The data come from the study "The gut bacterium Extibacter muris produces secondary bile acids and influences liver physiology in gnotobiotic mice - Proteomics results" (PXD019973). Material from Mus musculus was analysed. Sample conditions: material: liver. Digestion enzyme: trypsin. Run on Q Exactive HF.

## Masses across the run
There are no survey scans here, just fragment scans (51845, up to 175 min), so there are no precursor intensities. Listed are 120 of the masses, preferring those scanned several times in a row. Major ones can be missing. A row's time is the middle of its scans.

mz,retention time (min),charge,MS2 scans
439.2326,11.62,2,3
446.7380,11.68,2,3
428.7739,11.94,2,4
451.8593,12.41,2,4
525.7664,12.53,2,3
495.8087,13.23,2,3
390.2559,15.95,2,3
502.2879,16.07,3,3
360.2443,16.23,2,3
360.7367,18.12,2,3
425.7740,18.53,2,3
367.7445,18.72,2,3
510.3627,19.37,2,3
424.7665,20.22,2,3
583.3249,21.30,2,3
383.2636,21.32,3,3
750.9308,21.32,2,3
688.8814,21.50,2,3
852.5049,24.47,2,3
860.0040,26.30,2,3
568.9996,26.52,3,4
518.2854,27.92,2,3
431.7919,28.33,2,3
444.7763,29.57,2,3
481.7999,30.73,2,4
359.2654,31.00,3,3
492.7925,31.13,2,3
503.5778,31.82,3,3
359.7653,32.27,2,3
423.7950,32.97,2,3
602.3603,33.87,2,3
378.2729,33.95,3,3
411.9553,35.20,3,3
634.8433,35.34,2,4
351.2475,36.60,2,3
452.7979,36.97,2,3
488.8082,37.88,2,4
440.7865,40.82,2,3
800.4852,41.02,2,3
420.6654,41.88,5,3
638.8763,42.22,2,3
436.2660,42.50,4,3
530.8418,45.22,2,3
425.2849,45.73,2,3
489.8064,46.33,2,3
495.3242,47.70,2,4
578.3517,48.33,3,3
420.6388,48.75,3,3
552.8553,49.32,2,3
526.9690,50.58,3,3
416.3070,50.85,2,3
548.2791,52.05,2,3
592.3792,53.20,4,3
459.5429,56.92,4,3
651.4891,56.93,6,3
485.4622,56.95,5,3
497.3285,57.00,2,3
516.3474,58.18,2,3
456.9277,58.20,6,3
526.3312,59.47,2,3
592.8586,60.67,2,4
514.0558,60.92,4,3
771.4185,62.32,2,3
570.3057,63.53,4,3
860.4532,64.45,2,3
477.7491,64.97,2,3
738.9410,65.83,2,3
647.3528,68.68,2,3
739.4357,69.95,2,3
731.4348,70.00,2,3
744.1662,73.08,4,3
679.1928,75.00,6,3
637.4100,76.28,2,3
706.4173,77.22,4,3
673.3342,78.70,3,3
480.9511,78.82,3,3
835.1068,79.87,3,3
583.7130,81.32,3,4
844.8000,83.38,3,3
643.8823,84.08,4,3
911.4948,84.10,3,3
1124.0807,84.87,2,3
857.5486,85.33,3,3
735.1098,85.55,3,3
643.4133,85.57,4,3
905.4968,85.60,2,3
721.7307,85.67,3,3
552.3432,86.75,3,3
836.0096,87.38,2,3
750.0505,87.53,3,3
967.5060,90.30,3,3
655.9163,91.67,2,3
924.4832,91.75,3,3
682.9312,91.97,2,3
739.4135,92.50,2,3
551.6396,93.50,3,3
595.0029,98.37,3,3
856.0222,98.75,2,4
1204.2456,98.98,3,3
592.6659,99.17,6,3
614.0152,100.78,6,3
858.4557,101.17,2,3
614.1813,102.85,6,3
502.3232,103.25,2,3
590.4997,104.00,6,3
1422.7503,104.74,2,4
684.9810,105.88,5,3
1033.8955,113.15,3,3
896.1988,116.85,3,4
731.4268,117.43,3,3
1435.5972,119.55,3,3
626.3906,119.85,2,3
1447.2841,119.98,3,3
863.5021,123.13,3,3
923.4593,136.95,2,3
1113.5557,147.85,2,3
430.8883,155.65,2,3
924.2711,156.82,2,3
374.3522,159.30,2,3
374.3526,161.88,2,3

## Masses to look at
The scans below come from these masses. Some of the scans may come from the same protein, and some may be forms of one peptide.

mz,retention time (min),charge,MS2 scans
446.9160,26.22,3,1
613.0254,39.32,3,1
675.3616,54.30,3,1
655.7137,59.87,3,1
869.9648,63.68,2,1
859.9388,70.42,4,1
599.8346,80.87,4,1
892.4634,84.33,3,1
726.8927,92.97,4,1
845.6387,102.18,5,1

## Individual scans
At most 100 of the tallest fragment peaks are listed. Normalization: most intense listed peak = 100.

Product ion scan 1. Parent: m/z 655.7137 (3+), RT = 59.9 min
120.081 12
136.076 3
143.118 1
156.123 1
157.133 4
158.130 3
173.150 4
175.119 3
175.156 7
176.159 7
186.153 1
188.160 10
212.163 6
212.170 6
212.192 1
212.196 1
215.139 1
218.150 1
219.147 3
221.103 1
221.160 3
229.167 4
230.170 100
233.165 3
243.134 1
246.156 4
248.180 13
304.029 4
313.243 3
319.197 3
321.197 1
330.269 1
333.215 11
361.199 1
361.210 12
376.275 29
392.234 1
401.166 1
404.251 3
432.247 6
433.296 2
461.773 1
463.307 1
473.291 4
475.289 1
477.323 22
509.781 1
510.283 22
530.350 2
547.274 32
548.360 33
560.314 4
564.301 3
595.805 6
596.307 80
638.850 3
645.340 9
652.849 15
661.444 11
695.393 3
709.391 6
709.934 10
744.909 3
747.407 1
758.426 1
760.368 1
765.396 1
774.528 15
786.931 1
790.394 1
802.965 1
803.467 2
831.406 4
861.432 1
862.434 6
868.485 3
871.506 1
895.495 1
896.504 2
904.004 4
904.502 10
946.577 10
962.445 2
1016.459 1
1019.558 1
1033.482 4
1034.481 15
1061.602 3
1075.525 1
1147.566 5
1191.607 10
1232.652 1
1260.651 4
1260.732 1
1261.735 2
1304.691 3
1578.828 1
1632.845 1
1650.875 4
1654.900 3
Peak identities: {"376.275": "y1", "477.323": "y2", "548.360": "y3", "661.444": "y4", "774.528": "y5", "946.577": "y7", "1061.602": "y8", "709.934": "y9 2+", "802.965": "y11 2+", "361.210": "b1", "432.247": "b2", "547.274": "b3", "1019.558": "b5", "510.283": "b5 2+", "1191.607": "b7", "596.307": "b7 2+", "1304.691": "b8", "652.849": "b8 2+", "709.391": "b9 2+", "744.909": "b10 2+", "530.350": "y3-H2O", "333.215": "a1", "404.251": "a2", "401.166": "DGDL internal", "473.291": "DK[+229.1629] internal", "645.340": "DK[+229.1629]DG internal", "230.170": "tag ion", "803.467": "y11 2+ isotope"}
Hits: {"[+229.1629]-MADK[+229.1629]DGDLIATK[+229.1629]": "99%"}

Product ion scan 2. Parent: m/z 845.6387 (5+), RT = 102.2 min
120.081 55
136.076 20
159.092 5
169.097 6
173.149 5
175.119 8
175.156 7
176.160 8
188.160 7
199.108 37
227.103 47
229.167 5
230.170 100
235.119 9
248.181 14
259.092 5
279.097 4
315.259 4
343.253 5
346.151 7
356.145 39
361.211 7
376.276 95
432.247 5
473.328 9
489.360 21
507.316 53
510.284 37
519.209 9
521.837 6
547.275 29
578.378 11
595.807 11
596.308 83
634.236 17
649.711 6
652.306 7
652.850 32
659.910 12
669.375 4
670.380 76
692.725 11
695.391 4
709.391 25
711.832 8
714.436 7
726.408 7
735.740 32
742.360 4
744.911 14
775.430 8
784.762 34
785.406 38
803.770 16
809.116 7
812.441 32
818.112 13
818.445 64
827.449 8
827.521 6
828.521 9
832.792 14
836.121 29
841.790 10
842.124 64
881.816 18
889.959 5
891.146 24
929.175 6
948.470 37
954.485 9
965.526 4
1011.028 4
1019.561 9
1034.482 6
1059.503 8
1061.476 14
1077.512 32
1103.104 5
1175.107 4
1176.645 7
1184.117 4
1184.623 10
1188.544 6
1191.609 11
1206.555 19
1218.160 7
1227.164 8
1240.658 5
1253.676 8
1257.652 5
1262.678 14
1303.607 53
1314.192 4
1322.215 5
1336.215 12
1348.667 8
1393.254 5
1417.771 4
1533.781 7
Relative to scan 1, the neutral mass is about 2259.04 Da heavier. Recurring here: scan 1's b5, b5 2+, b7, b7 2+, b8 2+, b9 2+, b10 2+ and y1.
Peak identities: {"376.276": "y1", "507.316": "y2", "670.380": "y3", "785.406": "y4", "948.470": "y5", "1077.512": "y6", "1206.555": "y7", "1303.607": "y8", "652.306": "y8 2+", "361.211": "b1", "432.247": "b2", "547.275": "b3", "1019.561": "b5", "510.284": "b5 2+", "1191.609": "b7", "596.308": "b7 2+", "652.850": "b8 2+", "1417.771": "b9", "709.391": "b9 2+", "744.911": "b10 2+", "649.711": "b12 3+", "692.725": "b13 3+", "1103.104": "b14 2+", "735.740": "b14 3+", "1176.645": "b15 2+", "784.762": "b15 3+", "1227.164": "b16 2+", "818.445": "b16 3+", "1262.678": "b17 2+", "842.124": "b17 3+", "1336.215": "b18 2+", "891.146": "b18 3+", "1059.503": "y6-H2O", "1188.544": "y7-H2O", "711.832": "y9-H2O 2+", "1218.160": "b16-H2O 2+", "1253.676": "b17-H2O 2+", "199.108": "PE-CO internal", "227.103": "PE internal", "235.119": "HP internal", "259.092": "EE internal", "279.097": "YD internal", "356.145": "PEE internal", "519.209": "PEEY internal", "634.236": "PEEYD internal", "120.081": "imm(F)", "136.076": "imm(Y)", "230.170": "tag ion"}
Hits: {"[+229.1629]-MADK[+229.1629]DGDLIATK[+229.1629]EEFTAFLHPEEYDYMK[+229.1629]": "99%"}

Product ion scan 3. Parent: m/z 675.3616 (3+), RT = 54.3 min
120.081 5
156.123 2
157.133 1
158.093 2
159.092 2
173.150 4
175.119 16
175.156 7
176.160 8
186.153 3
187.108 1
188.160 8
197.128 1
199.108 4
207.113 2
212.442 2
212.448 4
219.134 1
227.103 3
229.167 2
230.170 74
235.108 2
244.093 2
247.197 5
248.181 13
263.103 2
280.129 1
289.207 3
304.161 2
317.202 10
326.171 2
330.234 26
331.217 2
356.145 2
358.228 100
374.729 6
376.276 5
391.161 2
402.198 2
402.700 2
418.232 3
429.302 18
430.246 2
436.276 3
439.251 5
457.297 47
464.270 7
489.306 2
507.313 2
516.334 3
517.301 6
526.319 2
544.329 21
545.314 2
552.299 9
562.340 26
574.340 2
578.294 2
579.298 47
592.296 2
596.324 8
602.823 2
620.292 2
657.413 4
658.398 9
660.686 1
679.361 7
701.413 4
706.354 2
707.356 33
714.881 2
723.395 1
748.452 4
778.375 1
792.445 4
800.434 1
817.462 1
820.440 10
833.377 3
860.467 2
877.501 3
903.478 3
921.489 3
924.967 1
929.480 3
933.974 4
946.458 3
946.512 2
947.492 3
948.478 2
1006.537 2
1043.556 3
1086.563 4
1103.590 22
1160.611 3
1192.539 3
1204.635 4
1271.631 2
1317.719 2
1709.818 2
Peak identities: {"175.119": "y1", "304.161": "y2", "331.217": "y3 2+", "748.452": "y4", "374.729": "y4 2+", "877.501": "y5", "439.251": "y5 2+", "1006.537": "y6", "1103.590": "y7", "552.299": "y7 2+", "1204.635": "y8", "602.823": "y8 2+", "1317.719": "y9", "723.395": "y10 2+", "317.202": "b1", "464.270": "b2", "579.298": "b3", "707.356": "b4", "820.440": "b5", "921.489": "b6", "158.093": "y1-NH3", "860.467": "y5-NH3", "430.246": "y5-H2O 2+", "1086.563": "y7-NH3", "714.881": "y10-NH3 2+", "903.478": "b6-H2O", "289.207": "a1", "436.276": "a2", "679.361": "a4", "792.445": "a5", "356.145": "PEE internal", "391.161": "FDQ internal", "574.340": "ESK[+229.1629] internal", "800.434": "PEESK[+229.1629] internal", "929.480": "PEESK[+229.1629]E internal", "120.081": "imm(F)", "230.170": "tag ion"}
Hits: {"[+229.1629]-SFDQLTPEESK[+229.1629]ER": "99%"}

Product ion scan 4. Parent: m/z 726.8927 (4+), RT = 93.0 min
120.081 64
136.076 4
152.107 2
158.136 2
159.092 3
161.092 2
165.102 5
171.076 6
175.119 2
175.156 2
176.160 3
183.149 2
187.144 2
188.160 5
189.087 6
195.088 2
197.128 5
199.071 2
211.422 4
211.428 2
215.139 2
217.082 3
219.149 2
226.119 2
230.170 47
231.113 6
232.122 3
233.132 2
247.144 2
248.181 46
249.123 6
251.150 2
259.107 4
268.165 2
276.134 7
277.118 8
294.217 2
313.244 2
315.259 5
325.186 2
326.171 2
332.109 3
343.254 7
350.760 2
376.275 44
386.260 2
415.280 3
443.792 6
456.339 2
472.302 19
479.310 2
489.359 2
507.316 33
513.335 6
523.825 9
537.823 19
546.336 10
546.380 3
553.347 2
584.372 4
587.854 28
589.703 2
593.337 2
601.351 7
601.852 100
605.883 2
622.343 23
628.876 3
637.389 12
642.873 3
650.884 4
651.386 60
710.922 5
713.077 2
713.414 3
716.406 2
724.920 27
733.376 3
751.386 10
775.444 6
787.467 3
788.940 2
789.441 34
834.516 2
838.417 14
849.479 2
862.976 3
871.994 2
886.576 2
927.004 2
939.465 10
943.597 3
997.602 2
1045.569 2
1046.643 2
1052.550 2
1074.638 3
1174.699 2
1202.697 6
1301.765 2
Peak identities: {"376.275": "y1", "507.316": "y2", "622.343": "y3", "751.386": "y4", "838.417": "y5", "939.465": "y6", "1052.550": "y7", "343.254": "b1", "350.760": "b2 2+", "415.280": "b3 2+", "943.597": "b4", "472.302": "b4 2+", "1074.638": "b5", "537.823": "b5 2+", "1202.697": "b6", "601.852": "b6 2+", "1301.765": "b7", "651.386": "b7 2+", "724.920": "b8 2+", "789.441": "b9 2+", "862.976": "b10 2+", "927.004": "b11 2+", "733.376": "y4-H2O", "593.337": "b6-NH3 2+", "642.873": "b7-NH3 2+", "716.406": "b8-NH3 2+", "315.259": "a1", "1046.643": "a5", "1174.699": "a6", "161.092": "TS-CO internal", "171.076": "TS-H2O internal", "187.144": "LT-CO internal", "189.087": "TS internal", "197.128": "LT-H2O internal", "199.071": "SE-H2O internal", "215.139": "LT internal", "217.082": "SE internal", "219.149": "VF-CO internal", "247.144": "VF internal", "249.123": "FE-CO internal", "259.107": "FE-H2O internal", "276.134": "FQ internal", "277.118": "FE internal", "332.109": "SED internal", "601.351": "K[+229.1629]EN internal", "120.081": "imm(F)", "230.170": "tag ion"}
Hits: {"[+229.1629]-IK[+229.1629]ENMQVFEFQLTSEDMK[+229.1629]": "99%"}

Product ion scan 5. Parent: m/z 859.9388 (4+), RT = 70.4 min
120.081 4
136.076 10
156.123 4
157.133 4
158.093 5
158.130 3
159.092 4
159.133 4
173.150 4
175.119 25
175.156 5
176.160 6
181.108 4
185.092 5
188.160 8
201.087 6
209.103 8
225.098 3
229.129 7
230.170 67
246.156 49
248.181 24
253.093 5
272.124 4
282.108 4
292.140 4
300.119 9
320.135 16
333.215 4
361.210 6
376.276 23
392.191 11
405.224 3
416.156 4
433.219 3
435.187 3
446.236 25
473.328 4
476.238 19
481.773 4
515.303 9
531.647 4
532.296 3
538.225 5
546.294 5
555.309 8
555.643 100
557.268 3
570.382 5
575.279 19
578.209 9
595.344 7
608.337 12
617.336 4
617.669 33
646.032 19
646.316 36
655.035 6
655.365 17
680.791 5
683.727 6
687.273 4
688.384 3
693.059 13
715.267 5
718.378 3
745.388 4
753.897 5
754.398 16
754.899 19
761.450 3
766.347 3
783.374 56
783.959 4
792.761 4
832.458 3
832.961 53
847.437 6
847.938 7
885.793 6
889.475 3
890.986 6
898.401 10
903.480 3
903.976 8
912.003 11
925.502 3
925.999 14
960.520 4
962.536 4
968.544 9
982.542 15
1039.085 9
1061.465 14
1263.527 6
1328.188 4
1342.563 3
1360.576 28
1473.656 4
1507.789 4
Peak identities: {"175.119": "y1", "246.156": "y2", "446.236": "y4", "575.279": "y5", "646.316": "y6", "783.374": "y7", "392.191": "y7 2+", "898.401": "y8", "1061.465": "y9", "1263.527": "y11", "1360.576": "y12", "680.791": "y12 2+", "1473.656": "y13", "361.210": "b1", "476.238": "b2", "962.536": "b4", "481.773": "b4 2+", "546.294": "b5 2+", "832.961": "b8 2+", "555.643": "b8 3+", "925.999": "b9 2+", "617.669": "b9 3+", "982.542": "b10 2+", "655.365": "b10 3+", "1039.085": "b11 2+", "693.059": "b11 3+", "792.761": "b14 3+", "158.093": "y1-NH3", "229.129": "y2-NH3", "557.268": "y5-H2O", "766.347": "y7-NH3", "1342.563": "y12-H2O", "333.215": "a1", "181.108": "HA-CO internal", "185.092": "PS internal", "201.087": "AE internal", "209.103": "HA internal", "225.098": "DH-CO internal", "253.093": "DH internal", "272.124": "AEA internal", "282.108": "PSD-H2O internal", "300.119": "PSD internal", "416.156": "YDH internal", "578.209": "PSDYD internal", "715.267": "PSDYDH internal", "136.076": "imm(Y)", "159.092": "imm(W)", "230.170": "tag ion"}
Hits: {"[+229.1629]-MDK[+229.1629]EETK[+229.1629]DWILPSDYDHAEAEAR": "99%"}

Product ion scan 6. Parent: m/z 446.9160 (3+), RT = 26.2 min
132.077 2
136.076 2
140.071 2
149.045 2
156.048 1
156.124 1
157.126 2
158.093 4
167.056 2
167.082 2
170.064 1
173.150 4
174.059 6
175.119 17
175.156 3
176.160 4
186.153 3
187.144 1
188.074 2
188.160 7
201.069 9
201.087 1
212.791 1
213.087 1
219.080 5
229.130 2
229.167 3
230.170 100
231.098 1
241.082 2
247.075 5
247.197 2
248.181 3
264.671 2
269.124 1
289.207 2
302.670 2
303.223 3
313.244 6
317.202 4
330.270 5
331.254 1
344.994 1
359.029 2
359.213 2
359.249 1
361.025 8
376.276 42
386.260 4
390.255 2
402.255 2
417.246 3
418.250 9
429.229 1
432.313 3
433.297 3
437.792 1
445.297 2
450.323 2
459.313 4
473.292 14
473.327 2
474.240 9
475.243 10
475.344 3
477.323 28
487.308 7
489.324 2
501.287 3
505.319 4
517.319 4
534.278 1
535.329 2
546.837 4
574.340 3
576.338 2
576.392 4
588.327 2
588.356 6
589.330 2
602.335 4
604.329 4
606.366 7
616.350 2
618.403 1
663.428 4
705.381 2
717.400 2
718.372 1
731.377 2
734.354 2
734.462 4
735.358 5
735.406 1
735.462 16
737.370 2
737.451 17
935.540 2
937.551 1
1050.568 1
Peak identities: {"376.276": "y1", "477.323": "y2", "606.366": "y3", "735.406": "y4", "546.837": "y5 2+", "247.075": "b2", "604.329": "b3", "302.670": "b3 2+", "359.249": "y1-NH3", "459.313": "y2-H2O", "588.356": "y3-H2O", "717.400": "y4-H2O", "219.080": "a2", "576.338": "a3", "602.335": "DK[+229.1629]E internal", "616.350": "K[+229.1629]EE internal", "731.377": "DK[+229.1629]EE internal", "230.170": "tag ion"}
Hits: {"MDK[+229.1629]EETK[+229.1629]": "98%"}

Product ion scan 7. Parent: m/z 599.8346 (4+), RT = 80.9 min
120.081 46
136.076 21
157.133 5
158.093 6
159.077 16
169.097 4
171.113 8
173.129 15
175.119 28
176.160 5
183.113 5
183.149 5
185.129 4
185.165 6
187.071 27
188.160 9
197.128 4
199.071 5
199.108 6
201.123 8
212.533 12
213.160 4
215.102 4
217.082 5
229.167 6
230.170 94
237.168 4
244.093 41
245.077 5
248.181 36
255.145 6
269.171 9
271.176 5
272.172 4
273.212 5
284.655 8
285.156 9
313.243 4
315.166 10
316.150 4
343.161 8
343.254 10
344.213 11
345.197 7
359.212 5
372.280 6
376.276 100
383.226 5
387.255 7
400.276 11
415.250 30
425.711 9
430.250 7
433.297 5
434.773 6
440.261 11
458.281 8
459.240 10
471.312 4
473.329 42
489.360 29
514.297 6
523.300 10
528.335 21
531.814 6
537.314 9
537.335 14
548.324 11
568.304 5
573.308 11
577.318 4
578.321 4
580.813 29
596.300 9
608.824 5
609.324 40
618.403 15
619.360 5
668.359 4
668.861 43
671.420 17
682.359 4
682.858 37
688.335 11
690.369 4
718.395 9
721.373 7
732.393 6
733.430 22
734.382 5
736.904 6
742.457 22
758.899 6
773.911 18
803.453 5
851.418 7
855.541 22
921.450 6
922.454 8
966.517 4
Peak identities: {"376.276": "y1", "489.360": "y2", "618.403": "y3", "733.430": "y4", "343.254": "b1", "458.281": "b2", "573.308": "b3", "688.335": "b4", "523.300": "b5 2+", "580.813": "b6 2+", "609.324": "b7 2+", "682.858": "b8 2+", "732.393": "b9 2+", "514.297": "b5-H2O 2+", "773.911": "b10-H2O 2+", "316.150": "TVD internal", "120.081": "imm(F)", "230.170": "tag ion"}
Hits: {"[+229.1629]-IDDDK[+229.1629]DGFVTVDELK[+229.1629]": "99%"}

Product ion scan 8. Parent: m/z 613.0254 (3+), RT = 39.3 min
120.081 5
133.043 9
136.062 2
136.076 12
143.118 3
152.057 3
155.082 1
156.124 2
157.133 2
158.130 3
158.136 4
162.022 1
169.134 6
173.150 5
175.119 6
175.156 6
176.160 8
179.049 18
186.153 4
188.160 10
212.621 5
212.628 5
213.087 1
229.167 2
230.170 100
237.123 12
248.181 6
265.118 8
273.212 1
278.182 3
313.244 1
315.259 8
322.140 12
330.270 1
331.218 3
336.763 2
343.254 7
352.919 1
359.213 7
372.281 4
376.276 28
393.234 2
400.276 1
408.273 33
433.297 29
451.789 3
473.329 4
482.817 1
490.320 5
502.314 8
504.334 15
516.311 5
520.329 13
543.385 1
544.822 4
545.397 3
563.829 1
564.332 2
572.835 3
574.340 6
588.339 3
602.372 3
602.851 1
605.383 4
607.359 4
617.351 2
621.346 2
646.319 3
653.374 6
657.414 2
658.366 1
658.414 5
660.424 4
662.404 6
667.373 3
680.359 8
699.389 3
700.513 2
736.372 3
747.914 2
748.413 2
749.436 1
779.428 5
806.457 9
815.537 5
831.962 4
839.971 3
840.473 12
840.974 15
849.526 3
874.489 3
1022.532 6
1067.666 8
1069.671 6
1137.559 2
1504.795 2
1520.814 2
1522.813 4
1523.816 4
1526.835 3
Peak identities: {"376.276": "y1", "433.297": "y2", "504.334": "y3", "605.383": "y4", "662.404": "y5", "749.436": "y6", "806.457": "y7", "1022.532": "y9", "1137.559": "y10", "747.914": "y11 2+", "343.254": "b1", "700.513": "b2", "815.537": "b3", "408.273": "b3 2+", "451.789": "b4 2+", "516.311": "b5 2+", "544.822": "b6 2+", "588.339": "b7 2+", "667.373": "b9 2+", "658.366": "b9-H2O 2+", "315.259": "a1", "230.170": "tag ion", "748.413": "y11 2+ isotope"}
Hits: {"[+229.1629]-LK[+229.1629]DSEGSGTAGK[+229.1629]": "99%"}

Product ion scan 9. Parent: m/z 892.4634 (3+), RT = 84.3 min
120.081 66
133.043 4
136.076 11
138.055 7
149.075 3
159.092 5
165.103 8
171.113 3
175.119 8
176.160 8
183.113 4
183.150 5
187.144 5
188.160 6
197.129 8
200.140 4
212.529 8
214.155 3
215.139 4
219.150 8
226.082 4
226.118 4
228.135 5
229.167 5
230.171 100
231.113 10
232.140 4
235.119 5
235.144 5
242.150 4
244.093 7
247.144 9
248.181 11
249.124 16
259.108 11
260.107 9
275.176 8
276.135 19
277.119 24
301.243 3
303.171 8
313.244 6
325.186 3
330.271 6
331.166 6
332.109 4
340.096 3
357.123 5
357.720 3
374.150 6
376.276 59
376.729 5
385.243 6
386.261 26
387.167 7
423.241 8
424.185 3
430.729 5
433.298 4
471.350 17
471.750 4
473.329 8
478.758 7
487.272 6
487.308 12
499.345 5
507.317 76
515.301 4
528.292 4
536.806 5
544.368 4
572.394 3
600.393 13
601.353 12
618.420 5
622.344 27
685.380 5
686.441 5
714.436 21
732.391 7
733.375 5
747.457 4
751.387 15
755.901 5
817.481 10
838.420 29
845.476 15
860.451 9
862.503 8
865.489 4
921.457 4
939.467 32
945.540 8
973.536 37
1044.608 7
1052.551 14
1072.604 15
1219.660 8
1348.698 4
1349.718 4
Relative to scan 4, the neutral mass is about 229.17 Da lighter. Recurring here: that scan's y1, y2, y3, y4, y5, y6 and y7. Shifted by that mass, divided by the ion's charge: scan 4's b4 to 714.436, b4 2+ to 357.720, b5 to 845.476, b5 2+ to 423.241, b6 to 973.536.
Peak identities: {"376.276": "y1", "507.317": "y2", "622.344": "y3", "751.387": "y4", "838.420": "y5", "939.467": "y6", "1052.551": "y7", "471.350": "b2", "600.393": "b3", "714.436": "b4", "357.720": "b4 2+", "845.476": "b5", "423.241": "b5 2+", "973.536": "b6", "487.272": "b6 2+", "1072.604": "b7", "536.806": "b7 2+", "733.375": "y4-H2O", "921.457": "y6-H2O", "478.758": "b6-NH3 2+", "528.292": "b7-NH3 2+", "860.451": "b12-NH3 2+", "572.394": "a3", "686.441": "a4", "817.481": "a5", "945.540": "a6", "1044.608": "a7", "187.144": "LT-CO internal", "197.129": "LT-H2O internal", "200.140": "QV-CO internal", "214.155": "QL-CO internal", "215.139": "LT internal", "219.150": "VF-CO internal", "226.082": "EN-H2O internal", "228.135": "QV internal", "242.150": "QL internal", "244.093": "EN internal", "247.144": "VF internal", "249.124": "FE-CO internal", "259.108": "FE-H2O internal", "260.107": "MQ internal", "276.135": "FQ internal", "277.119": "FE internal", "332.109": "SED internal", "374.150": "NMQ internal", "424.185": "FEF internal", "487.308": "K[+229.1629]E internal", "601.353": "K[+229.1629]EN internal", "732.391": "K[+229.1629]ENM internal", "120.081": "imm(F)", "230.171": "tag ion"}
Hits: {"IK[+229.1629]ENMQVFEFQLTSEDMK[+229.1629]": "99%"}

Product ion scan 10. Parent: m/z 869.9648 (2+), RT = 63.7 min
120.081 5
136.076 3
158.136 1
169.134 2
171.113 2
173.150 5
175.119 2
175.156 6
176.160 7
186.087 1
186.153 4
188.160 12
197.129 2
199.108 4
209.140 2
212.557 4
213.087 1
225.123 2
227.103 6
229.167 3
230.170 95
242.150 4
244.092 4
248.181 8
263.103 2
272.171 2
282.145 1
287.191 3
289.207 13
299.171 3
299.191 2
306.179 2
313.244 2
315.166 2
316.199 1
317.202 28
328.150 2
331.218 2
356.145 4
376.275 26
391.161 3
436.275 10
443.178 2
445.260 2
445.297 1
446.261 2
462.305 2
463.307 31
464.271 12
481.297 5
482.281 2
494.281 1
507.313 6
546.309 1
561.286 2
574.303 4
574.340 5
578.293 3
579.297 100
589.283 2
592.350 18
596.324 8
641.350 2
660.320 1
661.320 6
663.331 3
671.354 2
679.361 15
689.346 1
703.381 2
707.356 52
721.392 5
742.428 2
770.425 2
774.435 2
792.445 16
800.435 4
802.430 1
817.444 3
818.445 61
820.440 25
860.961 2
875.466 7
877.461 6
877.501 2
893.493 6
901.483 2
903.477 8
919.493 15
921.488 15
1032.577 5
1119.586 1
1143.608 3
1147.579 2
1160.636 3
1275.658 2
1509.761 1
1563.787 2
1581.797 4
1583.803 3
Compared with scan 3, the neutral mass is about 285.15 Da lighter. The peaks in common include that scan's b1, b2, b3, b4, b5 and b6. Moved by the same mass: that scan's y4 to 463.307 (y2 here), y5 to 592.350 (y3 here), y6 to 721.392 (y4 here), y7 to 818.445 (y5 here), y8 to 919.493 (y6 here).
Peak identities: {"376.275": "y1", "463.307": "y2", "592.350": "y3", "721.392": "y4", "818.445": "y5", "919.493": "y6", "1032.577": "y7", "1160.636": "y8", "1275.658": "y9", "317.202": "b1", "464.271": "b2", "579.297": "b3", "707.356": "b4", "820.440": "b5", "921.488": "b6", "1147.579": "b8", "445.297": "y2-H2O", "574.340": "y3-H2O", "703.381": "y4-H2O", "800.435": "y5-H2O", "901.483": "y6-H2O", "1143.608": "y8-NH3", "446.261": "b2-H2O", "561.286": "b3-H2O", "689.346": "b4-H2O", "802.430": "b5-H2O", "903.477": "b6-H2O", "289.207": "a1", "436.275": "a2", "679.361": "a4", "792.445": "a5", "893.493": "a6", "1119.586": "a8", "860.961": "parent-H2O 2+", "171.113": "TP-CO internal", "199.108": "TP internal", "227.103": "PE internal", "242.150": "QL internal", "244.092": "DQ internal", "263.103": "FD internal", "328.150": "TPE internal", "356.145": "PEE internal", "391.161": "FDQ internal", "443.178": "PEES internal", "120.081": "imm(F)", "230.170": "tag ion"}
Hits: {"[+229.1629]-SFDQLTPEESK[+229.1629]": "99%"}

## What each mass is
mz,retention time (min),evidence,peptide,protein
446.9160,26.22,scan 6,MDK[+229.1629]EETK[+229.1629],Calu
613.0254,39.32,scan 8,[+229.1629]-LK[+229.1629]DSEGSGTAGK[+229.1629],Itsn1
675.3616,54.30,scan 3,[+229.1629]-SFDQLTPEESK[+229.1629]ER,Calu
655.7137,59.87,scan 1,[+229.1629]-MADK[+229.1629]DGDLIATK[+229.1629],Calu
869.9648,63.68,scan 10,[+229.1629]-SFDQLTPEESK[+229.1629],Calu
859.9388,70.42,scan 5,[+229.1629]-MDK[+229.1629]EETK[+229.1629]DWILPSDYDHAEAEAR,Calu
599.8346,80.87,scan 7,[+229.1629]-IDDDK[+229.1629]DGFVTVDELK[+229.1629],Calu
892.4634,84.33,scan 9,IK[+229.1629]ENMQVFEFQLTSEDMK[+229.1629],Akr1c6
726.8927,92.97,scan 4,[+229.1629]-IK[+229.1629]ENMQVFEFQLTSEDMK[+229.1629],Akr1c6
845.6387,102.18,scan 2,[+229.1629]-MADK[+229.1629]DGDLIATK[+229.1629]EEFTAFLHPEEYDYMK[+229.1629],Calu

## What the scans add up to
- Scans 1, 2, 3, 5, 6, 7 and 10: 7 peptides of Calumenin (Calu, O35887). These scans cover residues 60-72, 80-94, 162-189 and 249-271 of its 315 residues.